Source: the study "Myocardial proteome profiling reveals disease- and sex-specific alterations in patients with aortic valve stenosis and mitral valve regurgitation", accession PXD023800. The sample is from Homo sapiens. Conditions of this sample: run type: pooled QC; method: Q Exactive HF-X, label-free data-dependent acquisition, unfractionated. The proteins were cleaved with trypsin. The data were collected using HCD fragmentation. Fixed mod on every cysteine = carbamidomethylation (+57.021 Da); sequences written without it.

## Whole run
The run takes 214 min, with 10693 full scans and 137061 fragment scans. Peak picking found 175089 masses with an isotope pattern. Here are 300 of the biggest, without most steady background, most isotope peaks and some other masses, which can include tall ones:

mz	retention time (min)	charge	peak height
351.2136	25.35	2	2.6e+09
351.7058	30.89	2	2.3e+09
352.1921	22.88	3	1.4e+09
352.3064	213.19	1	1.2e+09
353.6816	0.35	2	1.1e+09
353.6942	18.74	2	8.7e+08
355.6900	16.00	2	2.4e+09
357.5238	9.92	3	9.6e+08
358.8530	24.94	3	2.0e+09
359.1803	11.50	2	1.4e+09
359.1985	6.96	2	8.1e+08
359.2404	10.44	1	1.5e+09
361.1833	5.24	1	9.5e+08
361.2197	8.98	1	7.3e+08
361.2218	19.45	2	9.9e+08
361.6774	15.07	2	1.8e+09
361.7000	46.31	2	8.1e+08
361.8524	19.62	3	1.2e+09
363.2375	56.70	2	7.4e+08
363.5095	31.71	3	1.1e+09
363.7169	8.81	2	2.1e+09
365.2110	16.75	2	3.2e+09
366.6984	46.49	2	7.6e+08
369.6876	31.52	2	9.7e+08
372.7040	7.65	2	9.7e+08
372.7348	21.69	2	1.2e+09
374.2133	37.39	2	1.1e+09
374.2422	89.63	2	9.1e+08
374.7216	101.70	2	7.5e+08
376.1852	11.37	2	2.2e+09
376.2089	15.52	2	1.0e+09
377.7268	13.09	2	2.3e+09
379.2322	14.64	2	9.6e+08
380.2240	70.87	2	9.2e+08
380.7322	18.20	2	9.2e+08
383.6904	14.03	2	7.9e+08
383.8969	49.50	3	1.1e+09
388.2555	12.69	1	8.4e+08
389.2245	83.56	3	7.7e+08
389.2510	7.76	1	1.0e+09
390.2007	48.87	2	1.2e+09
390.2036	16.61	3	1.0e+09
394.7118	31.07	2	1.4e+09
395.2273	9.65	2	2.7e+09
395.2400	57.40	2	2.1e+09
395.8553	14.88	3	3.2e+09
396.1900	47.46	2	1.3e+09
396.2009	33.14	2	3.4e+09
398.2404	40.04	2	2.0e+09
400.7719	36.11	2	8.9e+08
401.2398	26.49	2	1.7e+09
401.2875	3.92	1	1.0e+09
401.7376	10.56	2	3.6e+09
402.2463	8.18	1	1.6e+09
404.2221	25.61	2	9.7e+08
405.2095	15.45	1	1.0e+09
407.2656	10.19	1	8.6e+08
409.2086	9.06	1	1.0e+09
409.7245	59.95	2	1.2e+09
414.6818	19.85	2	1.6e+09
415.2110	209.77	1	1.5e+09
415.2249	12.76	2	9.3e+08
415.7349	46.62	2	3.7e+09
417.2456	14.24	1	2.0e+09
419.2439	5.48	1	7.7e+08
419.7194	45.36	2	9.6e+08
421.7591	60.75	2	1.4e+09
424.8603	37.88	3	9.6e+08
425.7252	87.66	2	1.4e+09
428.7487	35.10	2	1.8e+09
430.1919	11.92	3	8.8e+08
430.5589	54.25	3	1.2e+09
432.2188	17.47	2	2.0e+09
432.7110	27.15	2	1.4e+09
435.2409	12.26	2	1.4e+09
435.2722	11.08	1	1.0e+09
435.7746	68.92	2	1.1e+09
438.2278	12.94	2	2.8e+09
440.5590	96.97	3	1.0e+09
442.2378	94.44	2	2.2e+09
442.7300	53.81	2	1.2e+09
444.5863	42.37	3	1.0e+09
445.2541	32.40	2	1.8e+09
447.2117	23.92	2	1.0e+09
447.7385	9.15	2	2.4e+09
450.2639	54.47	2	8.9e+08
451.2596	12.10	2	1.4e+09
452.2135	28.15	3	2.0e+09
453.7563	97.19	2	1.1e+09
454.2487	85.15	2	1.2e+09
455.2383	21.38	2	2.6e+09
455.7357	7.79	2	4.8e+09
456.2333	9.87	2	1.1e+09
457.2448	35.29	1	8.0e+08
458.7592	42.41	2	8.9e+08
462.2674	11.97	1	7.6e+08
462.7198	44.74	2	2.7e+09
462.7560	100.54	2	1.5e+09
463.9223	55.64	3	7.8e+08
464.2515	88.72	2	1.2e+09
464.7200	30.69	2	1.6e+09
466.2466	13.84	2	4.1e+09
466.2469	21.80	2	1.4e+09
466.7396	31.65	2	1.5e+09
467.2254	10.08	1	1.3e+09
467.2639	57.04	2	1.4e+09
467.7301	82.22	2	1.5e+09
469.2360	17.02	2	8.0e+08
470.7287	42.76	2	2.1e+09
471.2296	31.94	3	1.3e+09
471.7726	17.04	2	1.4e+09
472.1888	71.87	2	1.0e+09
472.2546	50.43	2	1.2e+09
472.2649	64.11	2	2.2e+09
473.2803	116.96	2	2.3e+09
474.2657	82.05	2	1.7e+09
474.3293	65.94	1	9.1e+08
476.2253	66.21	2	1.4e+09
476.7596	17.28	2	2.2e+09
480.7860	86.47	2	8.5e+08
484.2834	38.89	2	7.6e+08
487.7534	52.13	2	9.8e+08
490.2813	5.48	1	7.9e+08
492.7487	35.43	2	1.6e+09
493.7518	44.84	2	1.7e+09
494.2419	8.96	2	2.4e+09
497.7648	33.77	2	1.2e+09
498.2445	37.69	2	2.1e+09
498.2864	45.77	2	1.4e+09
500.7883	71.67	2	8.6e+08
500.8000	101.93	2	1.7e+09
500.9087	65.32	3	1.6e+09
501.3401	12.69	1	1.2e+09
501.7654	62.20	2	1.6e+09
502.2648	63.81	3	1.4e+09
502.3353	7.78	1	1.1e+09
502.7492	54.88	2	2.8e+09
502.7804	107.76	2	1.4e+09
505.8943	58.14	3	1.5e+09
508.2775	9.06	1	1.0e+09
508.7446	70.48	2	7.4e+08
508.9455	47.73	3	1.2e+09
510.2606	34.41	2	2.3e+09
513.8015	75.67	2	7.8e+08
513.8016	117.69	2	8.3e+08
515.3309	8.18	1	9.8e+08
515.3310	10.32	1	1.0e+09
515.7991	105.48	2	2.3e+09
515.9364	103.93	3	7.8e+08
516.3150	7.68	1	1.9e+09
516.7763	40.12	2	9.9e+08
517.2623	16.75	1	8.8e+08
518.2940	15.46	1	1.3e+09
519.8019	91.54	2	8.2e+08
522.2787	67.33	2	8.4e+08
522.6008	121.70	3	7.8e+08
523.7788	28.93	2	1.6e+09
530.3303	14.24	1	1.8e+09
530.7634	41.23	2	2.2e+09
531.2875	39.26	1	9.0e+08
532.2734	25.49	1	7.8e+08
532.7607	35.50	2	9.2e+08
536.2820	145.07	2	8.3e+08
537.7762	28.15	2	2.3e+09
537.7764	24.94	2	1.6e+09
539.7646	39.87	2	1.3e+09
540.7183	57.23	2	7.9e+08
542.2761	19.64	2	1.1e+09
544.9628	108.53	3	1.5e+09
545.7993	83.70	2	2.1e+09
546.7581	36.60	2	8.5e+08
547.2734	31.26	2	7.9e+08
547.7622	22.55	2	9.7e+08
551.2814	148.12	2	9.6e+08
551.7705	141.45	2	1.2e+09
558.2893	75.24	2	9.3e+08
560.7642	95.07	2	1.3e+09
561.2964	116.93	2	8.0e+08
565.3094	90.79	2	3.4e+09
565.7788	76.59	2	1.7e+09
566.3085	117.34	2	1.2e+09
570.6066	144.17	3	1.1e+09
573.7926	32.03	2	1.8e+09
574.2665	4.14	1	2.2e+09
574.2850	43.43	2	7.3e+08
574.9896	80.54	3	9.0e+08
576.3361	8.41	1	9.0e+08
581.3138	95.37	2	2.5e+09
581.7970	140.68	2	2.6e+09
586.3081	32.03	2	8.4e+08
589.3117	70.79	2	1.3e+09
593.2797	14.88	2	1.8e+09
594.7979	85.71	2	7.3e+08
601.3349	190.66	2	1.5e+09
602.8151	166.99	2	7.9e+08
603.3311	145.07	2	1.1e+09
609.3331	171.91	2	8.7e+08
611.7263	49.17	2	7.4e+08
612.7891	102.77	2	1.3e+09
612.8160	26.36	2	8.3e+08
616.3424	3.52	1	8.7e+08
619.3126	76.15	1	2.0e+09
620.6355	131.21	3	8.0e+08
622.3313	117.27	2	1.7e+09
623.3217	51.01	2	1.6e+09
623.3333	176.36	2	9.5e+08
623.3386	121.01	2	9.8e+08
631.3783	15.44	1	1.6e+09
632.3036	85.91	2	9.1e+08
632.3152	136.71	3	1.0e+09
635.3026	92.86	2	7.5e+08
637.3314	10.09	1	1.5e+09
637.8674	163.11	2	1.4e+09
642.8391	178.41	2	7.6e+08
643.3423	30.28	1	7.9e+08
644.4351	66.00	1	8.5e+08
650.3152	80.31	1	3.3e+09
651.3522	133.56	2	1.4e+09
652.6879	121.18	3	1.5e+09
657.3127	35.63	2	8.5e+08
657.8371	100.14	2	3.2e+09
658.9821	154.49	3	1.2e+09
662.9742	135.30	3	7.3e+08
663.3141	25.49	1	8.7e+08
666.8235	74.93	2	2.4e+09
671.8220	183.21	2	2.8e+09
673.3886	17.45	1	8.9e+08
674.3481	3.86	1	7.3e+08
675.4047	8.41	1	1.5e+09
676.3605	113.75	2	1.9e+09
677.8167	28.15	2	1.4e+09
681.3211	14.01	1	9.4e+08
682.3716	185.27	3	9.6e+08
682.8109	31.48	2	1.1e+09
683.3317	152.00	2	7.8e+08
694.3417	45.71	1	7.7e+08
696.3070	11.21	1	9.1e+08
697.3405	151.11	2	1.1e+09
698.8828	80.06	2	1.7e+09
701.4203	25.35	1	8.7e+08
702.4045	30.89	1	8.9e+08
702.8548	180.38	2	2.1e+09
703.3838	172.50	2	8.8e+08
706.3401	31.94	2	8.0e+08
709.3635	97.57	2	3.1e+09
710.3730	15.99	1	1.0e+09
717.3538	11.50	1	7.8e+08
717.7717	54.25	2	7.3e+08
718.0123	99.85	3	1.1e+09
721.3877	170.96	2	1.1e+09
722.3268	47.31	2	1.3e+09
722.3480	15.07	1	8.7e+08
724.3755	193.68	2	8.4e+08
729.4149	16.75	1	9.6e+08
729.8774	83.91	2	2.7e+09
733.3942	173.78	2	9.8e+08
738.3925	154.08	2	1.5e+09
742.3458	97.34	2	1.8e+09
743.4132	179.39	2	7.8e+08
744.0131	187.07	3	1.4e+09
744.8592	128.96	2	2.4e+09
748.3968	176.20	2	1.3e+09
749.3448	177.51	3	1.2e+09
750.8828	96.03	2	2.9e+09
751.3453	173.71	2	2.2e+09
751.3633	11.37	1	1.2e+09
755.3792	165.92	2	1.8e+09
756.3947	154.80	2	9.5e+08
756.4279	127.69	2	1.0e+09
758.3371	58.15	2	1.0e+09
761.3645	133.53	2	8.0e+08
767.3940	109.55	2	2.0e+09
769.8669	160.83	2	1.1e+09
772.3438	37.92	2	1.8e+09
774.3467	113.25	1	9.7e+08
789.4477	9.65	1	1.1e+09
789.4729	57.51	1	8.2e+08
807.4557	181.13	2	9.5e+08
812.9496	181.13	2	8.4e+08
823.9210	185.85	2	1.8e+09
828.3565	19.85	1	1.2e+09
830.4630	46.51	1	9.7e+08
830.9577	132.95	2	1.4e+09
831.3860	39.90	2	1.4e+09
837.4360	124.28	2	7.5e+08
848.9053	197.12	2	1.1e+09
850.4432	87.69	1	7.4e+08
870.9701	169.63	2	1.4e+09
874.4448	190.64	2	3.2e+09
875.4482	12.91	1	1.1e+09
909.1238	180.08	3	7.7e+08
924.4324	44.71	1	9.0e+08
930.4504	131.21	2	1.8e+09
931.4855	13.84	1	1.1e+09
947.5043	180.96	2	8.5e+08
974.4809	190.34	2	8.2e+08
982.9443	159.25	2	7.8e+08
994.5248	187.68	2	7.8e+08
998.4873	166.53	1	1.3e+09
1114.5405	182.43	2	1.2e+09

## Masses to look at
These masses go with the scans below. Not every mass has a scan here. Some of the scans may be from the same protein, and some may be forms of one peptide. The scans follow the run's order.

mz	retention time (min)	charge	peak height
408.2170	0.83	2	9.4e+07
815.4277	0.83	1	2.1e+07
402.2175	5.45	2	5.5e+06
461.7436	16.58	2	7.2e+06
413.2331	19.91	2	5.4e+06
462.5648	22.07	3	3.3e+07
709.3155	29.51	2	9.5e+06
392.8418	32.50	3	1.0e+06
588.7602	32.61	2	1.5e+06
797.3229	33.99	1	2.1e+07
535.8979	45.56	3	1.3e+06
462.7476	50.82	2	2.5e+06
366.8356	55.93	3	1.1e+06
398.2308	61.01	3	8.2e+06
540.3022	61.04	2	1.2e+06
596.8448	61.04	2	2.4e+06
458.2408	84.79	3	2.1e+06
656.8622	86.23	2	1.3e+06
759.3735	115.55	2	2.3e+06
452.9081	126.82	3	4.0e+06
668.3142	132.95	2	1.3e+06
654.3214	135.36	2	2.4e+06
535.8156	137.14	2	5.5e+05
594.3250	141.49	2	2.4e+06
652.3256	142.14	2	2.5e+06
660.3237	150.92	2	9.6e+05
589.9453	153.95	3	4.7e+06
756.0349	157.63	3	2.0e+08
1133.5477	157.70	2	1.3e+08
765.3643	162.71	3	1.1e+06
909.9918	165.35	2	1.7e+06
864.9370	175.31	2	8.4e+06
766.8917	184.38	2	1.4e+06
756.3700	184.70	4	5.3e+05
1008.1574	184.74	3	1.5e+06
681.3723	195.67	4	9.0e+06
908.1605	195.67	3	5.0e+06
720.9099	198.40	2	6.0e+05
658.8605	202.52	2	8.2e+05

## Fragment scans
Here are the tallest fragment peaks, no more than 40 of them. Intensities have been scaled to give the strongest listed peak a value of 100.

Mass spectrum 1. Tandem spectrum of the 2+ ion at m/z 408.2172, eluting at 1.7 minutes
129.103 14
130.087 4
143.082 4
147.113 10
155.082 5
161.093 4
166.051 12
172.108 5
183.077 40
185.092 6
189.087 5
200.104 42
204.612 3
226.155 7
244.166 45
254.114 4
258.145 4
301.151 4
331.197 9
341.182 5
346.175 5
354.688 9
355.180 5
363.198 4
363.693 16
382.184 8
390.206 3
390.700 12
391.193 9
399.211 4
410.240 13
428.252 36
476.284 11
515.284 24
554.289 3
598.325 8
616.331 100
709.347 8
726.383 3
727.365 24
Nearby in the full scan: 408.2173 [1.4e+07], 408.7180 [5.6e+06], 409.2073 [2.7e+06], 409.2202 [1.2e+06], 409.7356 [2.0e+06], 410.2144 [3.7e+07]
Suggested sequence: AQTSPSPK
Estimated probability: 99%
Marked peaks:
616.331 → y6
244.166 → y2
200.104 → b2
183.077 → b2-NH3
428.252 → y4
727.365 → y7-NH3
515.284 → y5
363.693 → y7-H2O²⁺
129.103 → y1-H2O
410.240 → y4-H2O
147.113 → y1
331.197 → y3
598.325 → y6-H2O
226.155 → y2-H2O
185.092 → int. SP
172.108 → a2
189.087 → int. TS
301.151 → b3
258.145 → y5²⁺
130.087 → y1-NH3
399.211 → p-H2O²⁺
161.093 → int. TS-CO
726.383 → y7-H2O

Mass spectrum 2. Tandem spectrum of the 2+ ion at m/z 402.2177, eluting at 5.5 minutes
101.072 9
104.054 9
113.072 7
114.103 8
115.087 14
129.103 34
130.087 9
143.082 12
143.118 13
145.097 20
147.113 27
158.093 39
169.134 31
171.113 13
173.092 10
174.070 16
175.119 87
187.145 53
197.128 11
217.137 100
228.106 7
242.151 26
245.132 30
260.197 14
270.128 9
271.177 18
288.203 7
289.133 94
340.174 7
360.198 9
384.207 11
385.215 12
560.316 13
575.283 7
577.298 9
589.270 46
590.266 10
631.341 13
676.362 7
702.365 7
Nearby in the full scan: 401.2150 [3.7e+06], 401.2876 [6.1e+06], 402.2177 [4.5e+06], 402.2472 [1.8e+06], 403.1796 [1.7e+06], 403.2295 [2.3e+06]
Suggested sequence: TALENQK
Estimated probability: 65%
Lower-ranked matches: TALDIDR (prob. 20%)
Marked peaks, taking the likeliest candidate:
129.103 → y1-H2O
147.113 → y1
145.097 → a2
631.341 → y5
173.092 → b2
101.072 → immonium Q
130.087 → y1-NH3
702.365 → y6

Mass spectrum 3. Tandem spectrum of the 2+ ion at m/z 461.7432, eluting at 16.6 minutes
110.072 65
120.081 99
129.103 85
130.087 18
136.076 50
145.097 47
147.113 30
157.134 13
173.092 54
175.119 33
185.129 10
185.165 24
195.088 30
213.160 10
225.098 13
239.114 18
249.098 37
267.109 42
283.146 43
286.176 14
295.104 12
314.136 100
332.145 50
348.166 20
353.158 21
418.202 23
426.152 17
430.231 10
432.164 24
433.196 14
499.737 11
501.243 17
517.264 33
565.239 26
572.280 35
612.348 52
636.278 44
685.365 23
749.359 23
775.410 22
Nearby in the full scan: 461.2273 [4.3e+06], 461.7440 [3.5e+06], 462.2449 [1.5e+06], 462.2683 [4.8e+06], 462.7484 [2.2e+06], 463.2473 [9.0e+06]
Suggested sequence: FYSHQLK
Estimated probability: 95%
Marked peaks:
120.081 → immonium F
129.103 → y1-H2O
110.072 → immonium H
612.348 → y5
136.076 → immonium Y
332.145 → b5²⁺
283.146 → a2
147.113 → y1
775.410 → y6
353.158 → int. SHQ
130.087 → y1-NH3
Likely co-fragmented peptide: TALAM[+15.9949]GADR (2+, m/z 461.23): b2 173.092, y1 175.119, b3 286.176, y4 418.202, y5 565.239, y6 636.278, y7 749.359

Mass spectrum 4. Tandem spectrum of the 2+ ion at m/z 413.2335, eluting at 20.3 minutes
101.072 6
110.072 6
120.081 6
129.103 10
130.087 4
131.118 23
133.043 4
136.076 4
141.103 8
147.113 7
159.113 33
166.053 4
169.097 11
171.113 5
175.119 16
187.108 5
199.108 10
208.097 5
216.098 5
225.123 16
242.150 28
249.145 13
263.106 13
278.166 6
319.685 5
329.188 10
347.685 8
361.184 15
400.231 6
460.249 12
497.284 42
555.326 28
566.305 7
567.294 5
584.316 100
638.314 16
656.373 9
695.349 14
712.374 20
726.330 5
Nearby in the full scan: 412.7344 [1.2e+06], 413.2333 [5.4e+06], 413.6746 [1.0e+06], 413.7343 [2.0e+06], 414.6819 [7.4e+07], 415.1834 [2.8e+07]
Suggested sequence: IQSPAGPR
Estimated probability: 99%
Marked peaks:
584.316 → y6
497.284 → y5
242.150 → b2
712.374 → y7
175.119 → y1
225.123 → b2-NH3
695.349 → y7-NH3
249.145 → y5²⁺
169.097 → int. PA
141.103 → int. PA-CO
347.685 → y7-H2O²⁺
566.305 → y6-H2O
101.072 → immonium Q
400.231 → y4
567.294 → y6-NH3
216.098 → int. QS

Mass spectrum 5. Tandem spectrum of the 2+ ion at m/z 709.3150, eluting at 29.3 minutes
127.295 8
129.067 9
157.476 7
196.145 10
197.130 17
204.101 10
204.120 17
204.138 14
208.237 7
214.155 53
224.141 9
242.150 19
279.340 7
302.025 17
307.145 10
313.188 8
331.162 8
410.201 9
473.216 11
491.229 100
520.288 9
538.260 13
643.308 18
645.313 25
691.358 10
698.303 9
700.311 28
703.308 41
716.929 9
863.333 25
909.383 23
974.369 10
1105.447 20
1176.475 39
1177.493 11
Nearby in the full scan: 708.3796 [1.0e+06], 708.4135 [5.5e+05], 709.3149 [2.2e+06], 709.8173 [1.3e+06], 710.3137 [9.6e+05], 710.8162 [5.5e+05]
Suggested sequence: QIANQCPDPSCK
Estimated probability: 99%
Marked peaks:
491.229 → y4
214.155 → a2
703.308 → y6
1176.475 → y10
700.311 → p-H2O²⁺
863.333 → y7
909.383 → b8-H2O
1105.447 → y9
242.150 → b2
538.260 → b5-NH3
473.216 → y4-H2O
307.145 → y2
974.369 → y8-NH3
698.303 → b6-NH3
410.201 → b4-NH3
224.141 → b2-H2O
313.188 → b3

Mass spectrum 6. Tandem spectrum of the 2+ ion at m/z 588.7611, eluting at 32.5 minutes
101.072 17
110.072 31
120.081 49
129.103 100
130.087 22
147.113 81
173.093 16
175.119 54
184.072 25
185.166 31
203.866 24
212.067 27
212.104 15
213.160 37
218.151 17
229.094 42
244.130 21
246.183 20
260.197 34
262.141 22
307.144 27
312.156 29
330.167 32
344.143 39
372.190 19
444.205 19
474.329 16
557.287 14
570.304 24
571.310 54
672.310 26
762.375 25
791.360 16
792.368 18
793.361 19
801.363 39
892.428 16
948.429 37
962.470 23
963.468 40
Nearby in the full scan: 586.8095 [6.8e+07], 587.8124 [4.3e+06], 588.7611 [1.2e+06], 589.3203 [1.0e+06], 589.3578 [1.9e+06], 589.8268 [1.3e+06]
Suggested sequence: NNFEDLHCK
Estimated probability: 99%
Marked peaks:
129.103 → y1-H2O
147.113 → y1
120.081 → immonium F
229.094 → b2
801.363 → y6
948.429 → y7
110.072 → immonium H
307.144 → y2
212.067 → b2-NH3
672.310 → y5
130.087 → y1-NH3
444.205 → y3
557.287 → y4

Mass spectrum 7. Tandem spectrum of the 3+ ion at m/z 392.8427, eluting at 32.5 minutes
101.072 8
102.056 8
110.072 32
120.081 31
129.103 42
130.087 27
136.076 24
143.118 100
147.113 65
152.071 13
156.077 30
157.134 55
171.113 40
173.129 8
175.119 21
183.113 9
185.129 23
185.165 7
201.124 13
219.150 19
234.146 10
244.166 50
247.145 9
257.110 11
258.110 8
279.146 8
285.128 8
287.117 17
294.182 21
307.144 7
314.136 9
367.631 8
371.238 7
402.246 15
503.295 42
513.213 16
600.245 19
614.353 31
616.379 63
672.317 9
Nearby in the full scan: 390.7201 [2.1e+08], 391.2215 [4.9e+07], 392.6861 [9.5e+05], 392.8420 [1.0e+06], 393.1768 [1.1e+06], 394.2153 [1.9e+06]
Same neutral mass as scan 6, at another charge and at about the same time. The peaks in common include scan 6's y1, y2 and y5.
Suggested sequence: NNFEDLHCK
Estimated probability: 99%
Marked peaks:
147.113 → y1
129.103 → y1-H2O
110.072 → immonium H
120.081 → immonium F
130.087 → y1-NH3
672.317 → y5
102.056 → immonium E
279.146 → y4²⁺
307.144 → y2

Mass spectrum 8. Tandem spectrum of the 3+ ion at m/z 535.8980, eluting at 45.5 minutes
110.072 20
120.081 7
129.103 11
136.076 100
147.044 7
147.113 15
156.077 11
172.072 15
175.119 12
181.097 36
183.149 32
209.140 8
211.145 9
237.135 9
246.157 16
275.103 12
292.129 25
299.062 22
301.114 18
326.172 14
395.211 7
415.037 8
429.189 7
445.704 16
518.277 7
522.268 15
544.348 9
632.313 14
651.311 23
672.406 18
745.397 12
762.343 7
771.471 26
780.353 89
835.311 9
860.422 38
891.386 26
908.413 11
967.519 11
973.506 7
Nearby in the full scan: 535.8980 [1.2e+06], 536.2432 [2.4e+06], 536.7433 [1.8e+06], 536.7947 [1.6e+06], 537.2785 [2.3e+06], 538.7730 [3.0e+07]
Suggested sequence: SGVYQHVTGEM[+15.9949]MGGH
Estimated probability: 20%
Lower-ranked matches: SGVYQHVTGEMM[+15.9949]GGH (prob. 15%)
Marked peaks, taking the likeliest candidate:
136.076 → immonium Y
110.072 → immonium H
156.077 → y1
835.311 → y8

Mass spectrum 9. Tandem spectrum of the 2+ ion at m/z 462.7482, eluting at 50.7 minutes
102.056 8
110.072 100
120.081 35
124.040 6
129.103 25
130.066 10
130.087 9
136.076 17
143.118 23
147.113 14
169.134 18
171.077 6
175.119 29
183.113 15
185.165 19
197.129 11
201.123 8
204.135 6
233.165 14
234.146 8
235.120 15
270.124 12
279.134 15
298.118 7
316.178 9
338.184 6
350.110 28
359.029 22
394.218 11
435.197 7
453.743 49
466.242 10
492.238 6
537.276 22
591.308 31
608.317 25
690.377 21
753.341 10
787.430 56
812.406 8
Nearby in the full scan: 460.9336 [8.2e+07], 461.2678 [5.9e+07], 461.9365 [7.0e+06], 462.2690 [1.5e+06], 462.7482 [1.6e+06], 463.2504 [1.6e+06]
Suggested sequence: HPVVMWR
Estimated probability: 99%
Marked peaks:
110.072 → immonium H
787.430 → y6
453.743 → p-H2O²⁺
591.308 → y4
175.119 → y1
690.377 → y5
169.134 → int. PV-CO
235.120 → b2
197.129 → int. PV
394.218 → y6²⁺
316.178 → b3-H2O
492.238 → y3

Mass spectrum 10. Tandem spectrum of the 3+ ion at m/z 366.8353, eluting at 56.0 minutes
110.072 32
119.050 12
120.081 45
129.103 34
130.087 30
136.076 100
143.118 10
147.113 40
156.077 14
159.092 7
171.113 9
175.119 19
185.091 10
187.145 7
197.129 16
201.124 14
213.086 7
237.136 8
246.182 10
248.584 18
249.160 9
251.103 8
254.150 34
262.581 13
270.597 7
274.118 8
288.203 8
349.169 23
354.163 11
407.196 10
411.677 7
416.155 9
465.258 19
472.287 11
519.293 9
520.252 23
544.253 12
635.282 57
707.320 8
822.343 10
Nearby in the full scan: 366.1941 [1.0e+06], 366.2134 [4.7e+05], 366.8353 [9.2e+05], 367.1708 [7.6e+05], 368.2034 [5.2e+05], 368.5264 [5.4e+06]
Suggested sequence: YLDYHMEK
Estimated probability: 99%
Marked peaks:
136.076 → immonium Y
147.113 → y1
129.103 → y1-H2O
110.072 → immonium H
130.087 → y1-NH3
544.253 → y4
354.163 → y5²⁺
407.196 → y3
822.343 → y6
416.155 → int. DYH
249.160 → a2
707.320 → y5
411.677 → y6²⁺

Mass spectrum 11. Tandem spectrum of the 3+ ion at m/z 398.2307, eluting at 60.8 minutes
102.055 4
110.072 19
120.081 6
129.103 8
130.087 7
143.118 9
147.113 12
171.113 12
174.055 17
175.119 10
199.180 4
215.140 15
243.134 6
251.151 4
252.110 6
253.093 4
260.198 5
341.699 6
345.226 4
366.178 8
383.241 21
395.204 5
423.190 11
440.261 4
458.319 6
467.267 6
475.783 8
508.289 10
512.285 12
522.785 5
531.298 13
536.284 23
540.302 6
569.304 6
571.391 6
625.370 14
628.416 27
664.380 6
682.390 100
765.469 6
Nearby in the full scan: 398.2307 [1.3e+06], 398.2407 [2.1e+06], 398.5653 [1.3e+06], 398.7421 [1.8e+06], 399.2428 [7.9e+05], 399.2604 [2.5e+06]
Suggested sequence: LEANHGLLVAR
Estimated probability: 99%
Marked peaks:
628.416 → y6
383.241 → y7²⁺
110.072 → immonium H
215.140 → a2
531.298 → y10-H2O²⁺
175.119 → y1
475.783 → y9²⁺
540.302 → y10²⁺
467.267 → y9-NH3²⁺
765.469 → y7
571.391 → y5
243.134 → b2
440.261 → y8²⁺
345.226 → y3
102.055 → immonium E

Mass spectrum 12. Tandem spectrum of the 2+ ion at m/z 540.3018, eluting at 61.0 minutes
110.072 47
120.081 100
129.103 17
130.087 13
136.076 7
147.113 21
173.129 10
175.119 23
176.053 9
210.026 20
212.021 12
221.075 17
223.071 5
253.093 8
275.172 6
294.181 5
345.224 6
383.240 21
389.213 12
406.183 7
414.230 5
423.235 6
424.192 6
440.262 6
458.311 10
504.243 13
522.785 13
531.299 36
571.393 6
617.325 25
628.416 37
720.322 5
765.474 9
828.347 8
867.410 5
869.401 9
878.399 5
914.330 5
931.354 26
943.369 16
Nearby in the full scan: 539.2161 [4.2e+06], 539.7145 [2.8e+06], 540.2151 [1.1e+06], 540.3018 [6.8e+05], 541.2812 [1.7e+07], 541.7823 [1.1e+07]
Against scan 11, the neutral mass is about 113.08 Da lighter. The two peak together, so the shorter may have broken off the longer in the ion source. Shared peaks include that scan's y1, y3, y5, y6, y7, y7²⁺ and y8²⁺.
Suggested sequence: EANHGLLVAR
Estimated probability: 99%
Marked peaks:
110.072 → immonium H
628.416 → y6
531.299 → p-H2O²⁺
175.119 → y1
383.240 → y7²⁺
458.311 → y4
765.474 → y7
571.393 → y5
345.224 → y3
440.262 → y8²⁺

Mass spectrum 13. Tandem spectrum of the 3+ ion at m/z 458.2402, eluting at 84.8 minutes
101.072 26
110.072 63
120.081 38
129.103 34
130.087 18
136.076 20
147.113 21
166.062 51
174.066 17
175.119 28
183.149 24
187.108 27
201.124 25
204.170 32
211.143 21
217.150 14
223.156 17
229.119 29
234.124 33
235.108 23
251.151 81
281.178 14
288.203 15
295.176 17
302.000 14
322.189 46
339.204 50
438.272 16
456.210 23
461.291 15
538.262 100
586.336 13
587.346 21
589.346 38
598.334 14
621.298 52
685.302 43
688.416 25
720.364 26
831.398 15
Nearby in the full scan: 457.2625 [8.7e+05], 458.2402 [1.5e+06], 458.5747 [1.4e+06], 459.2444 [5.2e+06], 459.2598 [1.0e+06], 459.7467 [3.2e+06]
Suggested sequence: IHPLQVM[+15.9949]SEFR
Estimated probability: 99%
Marked peaks:
538.262 → y4
251.151 → b2
110.072 → immonium H
621.298 → y5-CH4SO
339.204 → int. PLQ
322.189 → y2
685.302 → y5
120.081 → immonium F
589.346 → b5
175.119 → y1
101.072 → immonium Q
688.416 → b6
183.149 → int. PL-CO
211.143 → int. PL
223.156 → a2
295.176 → b5²⁺
438.272 → int. PLQV
461.291 → b4

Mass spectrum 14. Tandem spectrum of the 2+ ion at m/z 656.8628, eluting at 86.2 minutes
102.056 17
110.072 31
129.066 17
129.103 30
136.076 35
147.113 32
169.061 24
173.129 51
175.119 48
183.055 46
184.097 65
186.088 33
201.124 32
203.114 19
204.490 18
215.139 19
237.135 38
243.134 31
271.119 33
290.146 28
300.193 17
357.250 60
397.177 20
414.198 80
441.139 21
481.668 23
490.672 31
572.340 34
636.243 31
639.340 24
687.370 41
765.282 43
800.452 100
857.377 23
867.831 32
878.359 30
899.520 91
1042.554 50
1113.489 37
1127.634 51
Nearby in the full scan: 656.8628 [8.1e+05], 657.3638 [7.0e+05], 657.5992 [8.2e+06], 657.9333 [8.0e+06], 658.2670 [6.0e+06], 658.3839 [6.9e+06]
Suggested sequence: GQK[+100.0160]VLDSGAPIK
Estimated probability: 90%
Marked peaks:
800.452 → y8
899.520 → y9
414.198 → b3
357.250 → y3
1127.634 → y10
687.370 → y7
572.340 → y6
186.088 → b2
147.113 → y1
129.103 → y1-H2O
169.061 → b2-NH3
397.177 → b3-NH3

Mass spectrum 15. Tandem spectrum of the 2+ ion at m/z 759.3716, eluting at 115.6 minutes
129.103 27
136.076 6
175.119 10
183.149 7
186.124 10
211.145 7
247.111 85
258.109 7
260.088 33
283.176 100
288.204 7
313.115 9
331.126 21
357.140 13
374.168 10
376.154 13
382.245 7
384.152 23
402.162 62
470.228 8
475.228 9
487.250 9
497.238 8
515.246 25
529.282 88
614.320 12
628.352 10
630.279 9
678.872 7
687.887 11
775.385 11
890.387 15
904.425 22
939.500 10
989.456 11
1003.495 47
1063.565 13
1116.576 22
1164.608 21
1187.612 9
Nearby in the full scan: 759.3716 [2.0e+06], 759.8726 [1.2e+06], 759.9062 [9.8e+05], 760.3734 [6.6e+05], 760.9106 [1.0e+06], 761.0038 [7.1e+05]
Suggested sequence: SGDAAIVEM[+15.9949]VPGKPM
Estimated probability: 99%
Marked peaks:
283.176 → int. PGK
529.282 → y5
247.111 → y2
402.162 → b5
1003.495 → y9
260.088 → b3
515.246 → b6
384.152 → b5-H2O
1116.576 → y10
904.425 → y8
331.126 → b4
890.387 → b9
376.154 → int. VEM[+15.9949]
614.320 → b7
989.456 → b10
775.385 → y7
628.352 → y6
939.500 → y9-CH4SO
186.124 → int. GK
374.168 → a5
1187.612 → y11
313.115 → b4-H2O
487.250 → a6
497.238 → b6-H2O
382.245 → int. VPGK
258.109 → int. DAA

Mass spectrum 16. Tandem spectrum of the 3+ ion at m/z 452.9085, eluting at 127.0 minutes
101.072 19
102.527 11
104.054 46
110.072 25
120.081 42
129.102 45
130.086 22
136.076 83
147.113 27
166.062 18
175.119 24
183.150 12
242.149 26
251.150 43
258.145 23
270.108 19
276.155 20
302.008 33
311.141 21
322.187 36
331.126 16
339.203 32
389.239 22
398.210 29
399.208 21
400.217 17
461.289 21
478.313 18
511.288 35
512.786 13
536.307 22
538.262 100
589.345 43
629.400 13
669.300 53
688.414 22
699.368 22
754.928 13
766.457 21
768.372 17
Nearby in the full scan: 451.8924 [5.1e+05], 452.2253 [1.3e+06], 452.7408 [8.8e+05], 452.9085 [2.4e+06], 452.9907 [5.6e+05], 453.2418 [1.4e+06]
Against scan 13, this peptide measures about 16.00 Da lighter. Shared peaks include scan 13's b2, b4, b5, b6, y1, y2 and y4. Shifted by that mass: that scan's y5 to 669.300.
Suggested sequence: IHPLQVMSEFR
Estimated probability: 99%
Marked peaks:
538.262 → y4
669.300 → y5
104.054 → immonium M
251.150 → b2
589.345 → b5
120.081 → immonium F
322.187 → y2
339.203 → int. PLQ
242.149 → int. LQ
110.072 → immonium H
175.119 → y1
688.414 → b6
461.289 → b4
101.072 → immonium Q
768.372 → y6

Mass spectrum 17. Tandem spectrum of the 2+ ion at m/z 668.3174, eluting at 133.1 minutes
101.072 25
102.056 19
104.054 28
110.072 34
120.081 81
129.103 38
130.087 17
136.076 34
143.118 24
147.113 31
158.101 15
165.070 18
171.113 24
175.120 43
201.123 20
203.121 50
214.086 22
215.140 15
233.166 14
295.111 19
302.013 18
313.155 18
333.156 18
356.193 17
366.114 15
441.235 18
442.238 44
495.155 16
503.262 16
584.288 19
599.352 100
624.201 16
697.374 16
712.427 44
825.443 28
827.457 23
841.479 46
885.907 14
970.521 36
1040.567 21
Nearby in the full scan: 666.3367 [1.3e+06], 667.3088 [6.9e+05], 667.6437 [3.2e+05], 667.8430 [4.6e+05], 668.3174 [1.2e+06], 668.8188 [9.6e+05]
Suggested sequence: M[+15.9949]W[+31.9898]EELPEVVR
Estimated probability: 90%
Marked peaks:
599.352 → y5
841.479 → y7
175.120 → y1
970.521 → y8
104.054 → immonium M
102.056 → immonium E
624.201 → b4
495.155 → b3
366.114 → b2

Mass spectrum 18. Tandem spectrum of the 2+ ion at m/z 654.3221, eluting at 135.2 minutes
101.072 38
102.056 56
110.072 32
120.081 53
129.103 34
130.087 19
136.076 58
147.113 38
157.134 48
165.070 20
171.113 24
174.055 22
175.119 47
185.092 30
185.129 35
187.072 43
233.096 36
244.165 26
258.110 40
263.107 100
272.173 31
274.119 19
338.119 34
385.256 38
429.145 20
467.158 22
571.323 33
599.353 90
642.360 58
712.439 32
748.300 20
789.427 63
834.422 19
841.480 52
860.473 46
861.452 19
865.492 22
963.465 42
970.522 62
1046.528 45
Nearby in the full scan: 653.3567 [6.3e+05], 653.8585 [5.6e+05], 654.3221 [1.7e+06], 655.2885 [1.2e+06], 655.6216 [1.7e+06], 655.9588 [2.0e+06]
Compared with scan 17, this peptide measures about 27.99 Da lighter. Recurring here: that scan's y1, y5, y7 and y8. Shifted by that mass: that scan's b2 to 338.119, b3 to 467.158.
Suggested sequence: M[+15.9949]W[+3.9949]EELPEVVR
Estimated probability: 90%
Marked peaks:
599.353 → y5
970.522 → y8
102.056 → immonium E
841.480 → y7
175.119 → y1
338.119 → b2
712.439 → y6
467.158 → b3
274.119 → b2-CH4SO

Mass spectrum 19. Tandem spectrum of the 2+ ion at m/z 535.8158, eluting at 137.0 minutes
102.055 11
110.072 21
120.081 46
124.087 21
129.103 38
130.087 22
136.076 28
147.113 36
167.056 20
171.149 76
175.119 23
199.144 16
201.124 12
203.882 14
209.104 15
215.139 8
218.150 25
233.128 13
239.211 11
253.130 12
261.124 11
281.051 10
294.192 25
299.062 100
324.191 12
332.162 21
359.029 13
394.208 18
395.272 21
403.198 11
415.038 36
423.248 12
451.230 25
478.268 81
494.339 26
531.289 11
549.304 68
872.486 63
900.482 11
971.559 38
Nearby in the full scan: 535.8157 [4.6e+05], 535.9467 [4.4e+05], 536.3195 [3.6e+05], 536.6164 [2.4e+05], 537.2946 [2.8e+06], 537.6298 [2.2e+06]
Suggested sequence: VVD[-18.0106]LLAPYAK
Estimated probability: 85%
Marked peaks:
478.268 → y4
171.149 → a2
549.304 → y5
872.486 → y8
971.559 → y9
129.103 → y1-H2O
147.113 → y1
136.076 → immonium Y
218.150 → y2
130.087 → y1-NH3
332.162 → int. APY
199.144 → b2
233.128 → int. PY-CO
324.191 → int. D[-18.0106]LL
201.124 → y2-NH3
403.198 → int. APYA
261.124 → int. PY

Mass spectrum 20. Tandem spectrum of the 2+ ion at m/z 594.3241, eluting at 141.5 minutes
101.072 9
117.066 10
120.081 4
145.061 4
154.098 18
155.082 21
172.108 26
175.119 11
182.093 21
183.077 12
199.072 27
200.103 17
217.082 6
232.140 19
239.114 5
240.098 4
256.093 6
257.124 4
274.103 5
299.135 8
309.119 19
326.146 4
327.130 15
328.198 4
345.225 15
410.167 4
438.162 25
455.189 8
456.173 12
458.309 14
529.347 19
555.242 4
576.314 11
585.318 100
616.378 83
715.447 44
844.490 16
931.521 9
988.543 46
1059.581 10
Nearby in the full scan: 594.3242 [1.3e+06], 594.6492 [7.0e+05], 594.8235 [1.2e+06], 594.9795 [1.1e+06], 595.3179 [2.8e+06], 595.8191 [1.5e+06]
Suggested sequence: QAGSEVSALLGR
Estimated probability: 99%
Marked peaks:
585.318 → p-H2O²⁺
616.378 → y6
988.543 → y10
715.447 → y7
199.072 → int. SE-H2O
172.108 → a2
182.093 → b2-H2O
529.347 → y5
232.140 → y2
200.103 → b2
844.490 → y8
345.225 → y3
327.130 → b4-NH3
458.309 → y4
183.077 → b2-NH3
456.173 → b5-NH3
175.119 → y1
117.066 → int. GS-CO
1059.581 → y11
101.072 → a1
931.521 → y9
455.189 → b5-H2O
256.093 → int. GSE-H2O
217.082 → int. SE
274.103 → int. GSE
239.114 → b3-H2O
555.242 → b6-NH3
145.061 → int. GS
240.098 → b3-NH3
326.146 → b4-H2O
257.124 → b3
328.198 → y3-NH3

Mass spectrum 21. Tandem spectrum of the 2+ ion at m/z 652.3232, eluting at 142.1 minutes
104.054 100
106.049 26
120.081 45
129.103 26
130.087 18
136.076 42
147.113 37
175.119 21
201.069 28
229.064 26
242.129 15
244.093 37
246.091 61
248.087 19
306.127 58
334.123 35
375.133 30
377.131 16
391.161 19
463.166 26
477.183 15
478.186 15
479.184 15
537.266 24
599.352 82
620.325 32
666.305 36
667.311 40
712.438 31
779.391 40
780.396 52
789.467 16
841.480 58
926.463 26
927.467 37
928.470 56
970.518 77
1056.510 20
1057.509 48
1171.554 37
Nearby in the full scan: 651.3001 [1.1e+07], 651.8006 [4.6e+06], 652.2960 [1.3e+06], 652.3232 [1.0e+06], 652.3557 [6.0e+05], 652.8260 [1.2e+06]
Compared with scan 18, the neutral mass is about 4.00 Da lighter. The peaks in common include scan 18's y1, y5, y6, y7 and y8. Shifted by that mass: scan 18's b2 to 334.123, b3 to 463.166.
Suggested sequence: M[+15.9949]WEELPEVVR
Estimated probability: 99%
Marked peaks:
104.054 → immonium M
599.352 → y5
970.518 → y8
306.127 → a2
841.480 → y7
334.123 → b2
620.325 → p-CH4SO²⁺
712.438 → y6
463.166 → b3
175.119 → y1
Likely co-fragmented peptide: MNEFLENFEK (2+, m/z 650.80): y1 147.113, b2 246.091, b3 375.133, y4 537.266, y6 779.391, y7 926.463

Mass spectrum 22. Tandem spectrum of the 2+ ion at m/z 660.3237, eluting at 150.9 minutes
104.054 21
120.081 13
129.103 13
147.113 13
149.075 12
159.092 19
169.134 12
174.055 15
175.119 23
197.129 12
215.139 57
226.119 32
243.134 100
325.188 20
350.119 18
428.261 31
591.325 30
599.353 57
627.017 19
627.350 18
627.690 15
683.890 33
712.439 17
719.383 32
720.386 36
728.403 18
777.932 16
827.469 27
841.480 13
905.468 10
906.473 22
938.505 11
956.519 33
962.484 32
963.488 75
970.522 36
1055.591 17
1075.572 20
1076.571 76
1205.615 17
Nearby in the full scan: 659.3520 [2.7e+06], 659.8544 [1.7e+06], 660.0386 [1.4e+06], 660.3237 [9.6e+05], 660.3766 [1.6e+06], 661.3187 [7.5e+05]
Against scan 17, this peptide measures about 15.99 Da lighter. Recurring here: that scan's y1, y5, y7 and y8. Shifted by that mass: scan 17's b2 to 350.119.
Suggested sequence: MW[+31.9898]EELPEVVR
Estimated probability: 85%
Marked peaks:
599.353 → y5
970.522 → y8
175.119 → y1
104.054 → immonium M
159.092 → immonium W
350.119 → b2
712.439 → y6
841.480 → y7

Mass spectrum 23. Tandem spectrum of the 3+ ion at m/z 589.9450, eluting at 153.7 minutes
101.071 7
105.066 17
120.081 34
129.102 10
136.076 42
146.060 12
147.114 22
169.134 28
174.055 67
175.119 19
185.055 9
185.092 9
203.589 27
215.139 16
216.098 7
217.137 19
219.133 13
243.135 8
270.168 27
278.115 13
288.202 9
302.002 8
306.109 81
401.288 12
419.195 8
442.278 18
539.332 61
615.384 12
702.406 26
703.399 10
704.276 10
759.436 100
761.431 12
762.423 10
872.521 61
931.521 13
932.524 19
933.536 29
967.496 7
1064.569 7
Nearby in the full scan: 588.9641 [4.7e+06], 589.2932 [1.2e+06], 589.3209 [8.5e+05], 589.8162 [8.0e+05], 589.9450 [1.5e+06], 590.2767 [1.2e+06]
Suggested sequence: PMCVESFSQYPPLGR
Estimated probability: 90%
Marked peaks:
539.332 → y5
136.076 → immonium Y
120.081 → immonium F
270.168 → y5²⁺
702.406 → y6
175.119 → y1
442.278 → y4
704.276 → b6
1064.569 → y9
101.071 → immonium Q

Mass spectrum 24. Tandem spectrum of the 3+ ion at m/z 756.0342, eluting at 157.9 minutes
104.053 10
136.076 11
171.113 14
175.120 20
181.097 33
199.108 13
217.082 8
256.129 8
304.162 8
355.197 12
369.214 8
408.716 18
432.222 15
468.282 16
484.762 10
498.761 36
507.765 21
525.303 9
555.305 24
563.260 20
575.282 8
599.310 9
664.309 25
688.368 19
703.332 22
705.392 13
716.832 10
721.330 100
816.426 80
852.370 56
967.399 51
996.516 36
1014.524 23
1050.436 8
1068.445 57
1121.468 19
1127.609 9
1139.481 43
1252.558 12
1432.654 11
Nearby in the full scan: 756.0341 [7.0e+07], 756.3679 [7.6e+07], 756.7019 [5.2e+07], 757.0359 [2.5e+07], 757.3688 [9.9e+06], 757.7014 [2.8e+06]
Suggested sequence: IPSAVGYQPTLATDMGTMQER
Estimated probability: 98%
Marked peaks:
721.330 → y6
816.426 → b8
1068.445 → y9
852.370 → y7
967.399 → y8
1139.481 → y10
996.516 → b10-H2O
181.097 → int. PT-H2O
664.309 → y5
1014.524 → b10
563.260 → y4
175.120 → y1
688.368 → b7
1121.468 → y10-H2O
468.282 → b5
432.222 → y3
171.113 → int. AV
199.108 → int. PT
355.197 → int. PSAV
1252.558 → y11
136.076 → immonium Y
1432.654 → y13-H2O
104.053 → immonium M
716.832 → y13-H2O²⁺
525.303 → b6
1127.609 → b11
304.162 → y2
369.214 → b4
1050.436 → y9-H2O
256.129 → int. PSA
575.282 → int. PSAVGY
217.082 → int. TD

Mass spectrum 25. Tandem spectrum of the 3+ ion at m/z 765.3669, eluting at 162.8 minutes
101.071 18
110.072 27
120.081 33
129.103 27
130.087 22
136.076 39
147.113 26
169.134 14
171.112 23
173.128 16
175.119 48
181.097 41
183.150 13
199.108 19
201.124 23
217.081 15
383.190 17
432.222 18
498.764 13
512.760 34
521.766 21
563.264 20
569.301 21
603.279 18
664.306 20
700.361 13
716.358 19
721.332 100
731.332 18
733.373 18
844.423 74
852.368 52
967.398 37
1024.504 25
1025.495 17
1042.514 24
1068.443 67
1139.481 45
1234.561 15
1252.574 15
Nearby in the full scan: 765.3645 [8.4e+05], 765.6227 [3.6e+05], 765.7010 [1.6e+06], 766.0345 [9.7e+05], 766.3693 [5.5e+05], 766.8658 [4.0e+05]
Against scan 24, this peptide measures about 28.00 Da heavier. The peaks in common include scan 24's y4, y5, y6, y7, y8, y9, y10 and y11. Moved by the same mass: scan 24's b7 to 716.358, b8 to 844.423, b10 to 1042.514.
Suggested sequence: IPS[+27.9949]AVGYQPTLATDMGTMQER
Estimated probability: 65%
Lower-ranked matches: [+27.9949]-IPSAVGYQPTLATDMGTMQER (prob. 15%)
Marked peaks, taking the likeliest candidate:
721.332 → y6
844.423 → b8
1068.443 → y9
852.368 → y7
175.119 → y1
1139.481 → y10
181.097 → int. PT-H2O
136.076 → immonium Y
967.398 → y8
1024.504 → b10-H2O
1042.514 → b10
171.112 → int. AV
664.306 → y5
563.264 → y4
199.108 → int. PT
716.358 → b7
101.071 → immonium Q
432.222 → y3
603.279 → int. PS[+27.9949]AVGY
383.190 → int. PS[+27.9949]AV
1025.495 → b10-NH3
1252.574 → y11
217.081 → int. TD
1234.561 → y11-H2O
183.150 → a2

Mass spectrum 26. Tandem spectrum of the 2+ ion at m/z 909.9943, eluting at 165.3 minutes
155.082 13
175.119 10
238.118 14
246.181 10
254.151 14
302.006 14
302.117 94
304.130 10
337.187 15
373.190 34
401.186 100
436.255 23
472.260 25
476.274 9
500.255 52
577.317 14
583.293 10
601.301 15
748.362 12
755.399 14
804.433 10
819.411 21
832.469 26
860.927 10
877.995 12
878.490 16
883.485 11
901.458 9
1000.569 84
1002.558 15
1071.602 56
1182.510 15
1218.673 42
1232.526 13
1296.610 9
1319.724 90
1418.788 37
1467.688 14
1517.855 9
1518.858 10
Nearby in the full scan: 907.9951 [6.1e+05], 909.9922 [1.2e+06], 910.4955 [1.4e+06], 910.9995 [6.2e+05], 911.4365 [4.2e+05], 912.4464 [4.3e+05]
Suggested sequence: PGM[+15.9949]VVTFAPVNITTEVK
Estimated probability: 65%
Lower-ranked matches: P[+15.9949]GMVVTFAPVNITTEVK (prob. 25%)
Marked peaks, taking the likeliest candidate:
401.186 → b4
302.117 → b3
1319.724 → y12
1000.569 → y9
1071.602 → y10
500.255 → b5
1218.673 → y11
1418.788 → y13
373.190 → a4
472.260 → a5
436.255 → b5-CH4SO
819.411 → b8
337.187 → b4-CH4SO
601.301 → b6
238.118 → b3-CH4SO
577.317 → y5
155.082 → b2
748.362 → b7
304.130 → int. GM[+15.9949]V
583.293 → b6-H2O
1518.858 → y14 M+1
246.181 → y2
1517.855 → y14
476.274 → y4

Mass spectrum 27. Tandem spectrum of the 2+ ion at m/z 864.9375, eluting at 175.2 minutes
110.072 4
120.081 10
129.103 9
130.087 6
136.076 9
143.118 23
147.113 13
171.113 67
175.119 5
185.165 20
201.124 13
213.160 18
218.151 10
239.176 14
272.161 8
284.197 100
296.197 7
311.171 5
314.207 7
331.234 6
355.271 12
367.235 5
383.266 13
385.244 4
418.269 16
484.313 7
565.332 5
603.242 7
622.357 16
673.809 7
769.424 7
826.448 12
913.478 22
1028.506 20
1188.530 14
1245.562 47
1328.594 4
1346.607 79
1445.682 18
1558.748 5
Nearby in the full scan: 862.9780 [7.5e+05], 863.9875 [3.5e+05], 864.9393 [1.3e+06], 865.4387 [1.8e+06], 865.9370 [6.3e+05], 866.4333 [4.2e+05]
Suggested sequence: AVLVTGCDSGFGFSLAK
Estimated probability: 99%
Marked peaks:
284.197 → b3
1346.607 → y13
171.113 → b2
1245.562 → y12
143.118 → a2
913.478 → y9
185.165 → int. VL-CO
1028.506 → y10
1445.682 → y14
213.160 → int. VL
418.269 → y4
622.357 → y6
1188.530 → y11
201.124 → y2-NH3
147.113 → y1
383.266 → b4
826.448 → y8
355.271 → a4
120.081 → immonium F
218.151 → y2
129.103 → y1-H2O
272.161 → int. SLA
484.313 → b5
673.809 → y13²⁺
769.424 → y7
314.207 → y3-NH3
130.087 → y1-NH3
331.234 → y3
1558.748 → y15
565.332 → y5
1328.594 → y13-H2O

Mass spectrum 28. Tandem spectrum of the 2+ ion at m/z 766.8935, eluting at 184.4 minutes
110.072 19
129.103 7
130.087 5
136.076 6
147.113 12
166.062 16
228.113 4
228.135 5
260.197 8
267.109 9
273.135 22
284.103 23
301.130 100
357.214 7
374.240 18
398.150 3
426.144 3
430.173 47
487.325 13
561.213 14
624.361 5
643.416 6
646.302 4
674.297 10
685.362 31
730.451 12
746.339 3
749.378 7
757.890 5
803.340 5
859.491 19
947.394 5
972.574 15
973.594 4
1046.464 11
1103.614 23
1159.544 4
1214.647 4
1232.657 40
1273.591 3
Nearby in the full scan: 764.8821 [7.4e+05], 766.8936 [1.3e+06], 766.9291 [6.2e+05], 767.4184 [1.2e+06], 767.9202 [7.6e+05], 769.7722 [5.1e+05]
Suggested sequence: YHEMIESGVINLK
Estimated probability: 99%
Marked peaks:
301.130 → b2
430.173 → b3
1232.657 → y11
685.362 → y12²⁺
1103.614 → y10
273.135 → a2
110.072 → immonium H
859.491 → y8
374.240 → y3
972.574 → y9
561.213 → b4
487.325 → y4
730.451 → y7
147.113 → y1
1046.464 → b9
674.297 → b5
267.109 → int. HE
260.197 → y2
129.103 → y1-H2O
357.214 → y3-NH3
643.416 → y6
136.076 → immonium Y
947.394 → b8
757.890 → p-H2O²⁺
803.340 → b6
228.135 → int. IN
130.087 → y1-NH3
1159.544 → b10
1214.647 → y11-H2O
646.302 → a5
398.150 → int. HEM
1273.591 → b11

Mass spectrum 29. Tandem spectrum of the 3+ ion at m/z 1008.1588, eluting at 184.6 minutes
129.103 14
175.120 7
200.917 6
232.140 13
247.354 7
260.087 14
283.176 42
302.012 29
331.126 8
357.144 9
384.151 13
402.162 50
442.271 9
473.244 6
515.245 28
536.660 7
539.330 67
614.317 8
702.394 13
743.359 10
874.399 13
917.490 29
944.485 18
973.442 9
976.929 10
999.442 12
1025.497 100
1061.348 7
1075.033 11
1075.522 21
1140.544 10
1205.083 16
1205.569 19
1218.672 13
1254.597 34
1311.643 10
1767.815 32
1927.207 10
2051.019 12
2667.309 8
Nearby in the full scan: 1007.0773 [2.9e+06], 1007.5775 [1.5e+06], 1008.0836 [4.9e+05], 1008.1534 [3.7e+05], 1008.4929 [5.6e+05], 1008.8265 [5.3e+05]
Compared with scan 23, this peptide measures about 1254.64 Da heavier. Shared peaks include that scan's y1, y4, y5 and y6.
Suggested sequence: SGDAAIVEMVPGKPMCVESFSQYPPLGR
Estimated probability: 99%
Marked peaks:
1025.497 → y18²⁺
539.330 → y5
402.162 → b5
283.176 → int. PGK
1254.597 → y22²⁺
1767.815 → y15
917.490 → y8
515.245 → b6
1205.083 → y21²⁺
260.087 → b3
874.399 → b9
702.394 → y6
232.140 → y2
384.151 → b5-H2O
1075.033 → y19²⁺
743.359 → b8
1140.544 → y20²⁺
442.271 → y4
331.126 → b4
614.317 → b7
175.120 → y1
473.244 → int. IVEM

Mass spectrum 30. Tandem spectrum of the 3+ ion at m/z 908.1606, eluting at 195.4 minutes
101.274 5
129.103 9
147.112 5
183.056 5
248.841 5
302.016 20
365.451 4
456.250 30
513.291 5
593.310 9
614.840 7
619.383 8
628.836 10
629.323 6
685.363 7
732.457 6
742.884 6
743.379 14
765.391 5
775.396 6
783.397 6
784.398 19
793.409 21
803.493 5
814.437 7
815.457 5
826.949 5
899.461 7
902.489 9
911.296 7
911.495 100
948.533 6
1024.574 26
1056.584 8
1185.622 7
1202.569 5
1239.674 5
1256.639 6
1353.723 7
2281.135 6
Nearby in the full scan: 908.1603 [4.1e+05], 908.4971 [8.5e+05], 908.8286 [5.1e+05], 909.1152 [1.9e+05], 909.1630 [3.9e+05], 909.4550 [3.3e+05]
Suggested sequence: KEGNASGVSLLEALDTILPPTRPTDK
Estimated probability: 90%
Marked peaks:
911.495 → y8
456.250 → y8²⁺
1024.574 → y9
793.409 → b16²⁺
784.398 → b16-H2O²⁺
743.379 → b8
628.836 → b13²⁺
593.310 → b12²⁺
129.103 → y1-H2O
902.489 → p-NH3³⁺
1056.584 → b11
1185.622 → b12
814.437 → y7
1353.723 → y12
685.363 → b14²⁺
1256.639 → b13
742.884 → b15²⁺
147.112 → y1

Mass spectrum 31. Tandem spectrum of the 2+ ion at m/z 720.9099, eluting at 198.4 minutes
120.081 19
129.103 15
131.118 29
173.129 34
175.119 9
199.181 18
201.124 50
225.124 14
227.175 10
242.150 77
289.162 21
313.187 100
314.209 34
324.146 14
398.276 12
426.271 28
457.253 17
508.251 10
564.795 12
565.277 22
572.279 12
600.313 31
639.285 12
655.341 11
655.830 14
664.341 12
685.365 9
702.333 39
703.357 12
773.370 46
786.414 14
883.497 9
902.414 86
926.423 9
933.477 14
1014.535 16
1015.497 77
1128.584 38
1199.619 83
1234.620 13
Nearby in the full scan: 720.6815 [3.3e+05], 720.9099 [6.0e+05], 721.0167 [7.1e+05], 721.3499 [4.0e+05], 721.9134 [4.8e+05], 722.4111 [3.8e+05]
Suggested sequence: TVLIMELINN[-17.0265]VAK
Estimated probability: 15%
Lower-ranked matches: TVLIMELIN[-17.0265]NVAK (prob. 15%)
Marked peaks, taking the likeliest candidate:
201.124 → b2
173.129 → a2
314.209 → b3
1014.535 → y9
129.103 → y1-H2O
883.497 → y8

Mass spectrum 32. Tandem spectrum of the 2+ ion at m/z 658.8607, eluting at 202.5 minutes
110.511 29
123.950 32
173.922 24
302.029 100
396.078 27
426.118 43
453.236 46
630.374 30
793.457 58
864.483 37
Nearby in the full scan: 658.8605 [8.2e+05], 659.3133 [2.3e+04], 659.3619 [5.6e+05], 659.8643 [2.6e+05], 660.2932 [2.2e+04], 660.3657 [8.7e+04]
Suggested sequence: [-17.0265]-QDLLAYLEQIK
Estimated probability: 90%
Marked peaks:
793.457 → y6
453.236 → b4
864.483 → y7
630.374 → y5

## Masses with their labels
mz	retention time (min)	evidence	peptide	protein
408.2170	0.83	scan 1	AQTSPSPK	ATP5F1B
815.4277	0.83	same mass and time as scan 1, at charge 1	AQTSPSPK	ATP5F1B
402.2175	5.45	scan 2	TALENQK (uncertain)	STX4, if the peptide is right
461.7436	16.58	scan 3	FYSHQLK	CTNNA3
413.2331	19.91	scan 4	IQSPAGPR	CTNNA3
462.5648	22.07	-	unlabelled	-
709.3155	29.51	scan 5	QIANQCPDPSCK	CTNNA3
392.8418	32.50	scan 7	NNFEDLHCK	RABGAP1L
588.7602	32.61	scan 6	NNFEDLHCK	RABGAP1L
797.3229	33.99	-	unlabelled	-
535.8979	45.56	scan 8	SGVYQHVTGEM[+15.9949]MGGH (only a guess)	CTSB, if the peptide is right
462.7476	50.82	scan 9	HPVVMWR	CTNNA3
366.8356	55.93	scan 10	YLDYHMEK	AS3MT
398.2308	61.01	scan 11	LEANHGLLVAR	CAVIN3
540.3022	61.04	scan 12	EANHGLLVAR	CAVIN3
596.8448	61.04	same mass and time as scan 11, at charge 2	LEANHGLLVAR	CAVIN3
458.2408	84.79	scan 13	IHPLQVM[+15.9949]SEFR	CTNNA3
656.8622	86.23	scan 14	GQK[+100.0160]VLDSGAPIK	ATP5F1B
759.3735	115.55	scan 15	SGDAAIVEM[+15.9949]VPGKPM	EEF1A2
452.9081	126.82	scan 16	IHPLQVMSEFR	CTNNA3
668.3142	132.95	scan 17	M[+15.9949]W[+31.9898]EELPEVVR	BDH1
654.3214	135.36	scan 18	M[+15.9949]W[+3.9949]EELPEVVR	BDH1
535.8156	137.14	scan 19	VVD[-18.0106]LLAPYAK	ATP5F1B
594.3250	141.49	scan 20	QAGSEVSALLGR	ATP5F1B
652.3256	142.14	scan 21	M[+15.9949]WEELPEVVR	BDH1
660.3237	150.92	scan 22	MW[+31.9898]EELPEVVR	BDH1
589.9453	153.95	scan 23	PMCVESFSQYPPLGR	EEF1A2
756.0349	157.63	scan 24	IPSAVGYQPTLATDMGTMQER	ATP5F1B
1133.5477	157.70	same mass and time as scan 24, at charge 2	IPSAVGYQPTLATDMGTMQER	ATP5F1B
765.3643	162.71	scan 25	IPS[+27.9949]AVGYQPTLATDMGTMQER (uncertain)	ATP5F1B, if the peptide is right
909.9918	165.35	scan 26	PGM[+15.9949]VVTFAPVNITTEVK (site uncertain)	EEF1A2
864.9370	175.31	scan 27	AVLVTGCDSGFGFSLAK	BDH1
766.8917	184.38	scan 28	YHEMIESGVINLK	ATP5F1B
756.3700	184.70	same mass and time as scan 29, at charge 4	SGDAAIVEMVPGKPMCVESFSQYPPLGR	EEF1A2
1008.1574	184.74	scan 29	SGDAAIVEMVPGKPMCVESFSQYPPLGR	EEF1A2
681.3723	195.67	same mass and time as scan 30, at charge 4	KEGNASGVSLLEALDTILPPTRPTDK	EEF1A2
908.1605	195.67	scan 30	KEGNASGVSLLEALDTILPPTRPTDK	EEF1A2
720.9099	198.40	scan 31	TVLIMELINN[-17.0265]VAK (only a guess)	ATP5F1B, if the peptide is right
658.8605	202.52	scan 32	[-17.0265]-QDLLAYLEQIK	CTNNA3

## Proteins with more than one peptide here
- Scans 1, 14, 19, 20, 24 and 28: 6 peptides of ATP synthase F(1) complex subunit beta, mitochondrial (ATP5F1B, P06576). These scans cover residues 48-55, 122-133, 189-198, 247-259 and 313-345 of its 529 residues. Scans 25 and 31 may belong here too.
- Scans 3, 4, 5, 9, 13, 16 and 32: 6 peptides of Catenin alpha-3 (CTNNA3, Q9UI47). These scans cover residues 751-780, 835-849 and 880-890 of its 895 residues.
- Scans 11 and 12: 2 peptides of Caveolae-associated protein 3 (CAVIN3, Q969G5). These scans cover residues 109-119 of its 261 residues.
- Scans 15, 23, 26, 29 and 30: 5 peptides of Elongation factor 1-alpha 2 (EEF1A2, Q05639). These scans cover residues 219-244, 274-290 and 396-423 of its 463 residues.
- Scans 17, 18, 21, 22 and 27: 2 peptides of D-beta-hydroxybutyrate dehydrogenase, mitochondrial (BDH1, Q02338). These scans cover residues 57-73 and 260-269 of its 343 residues.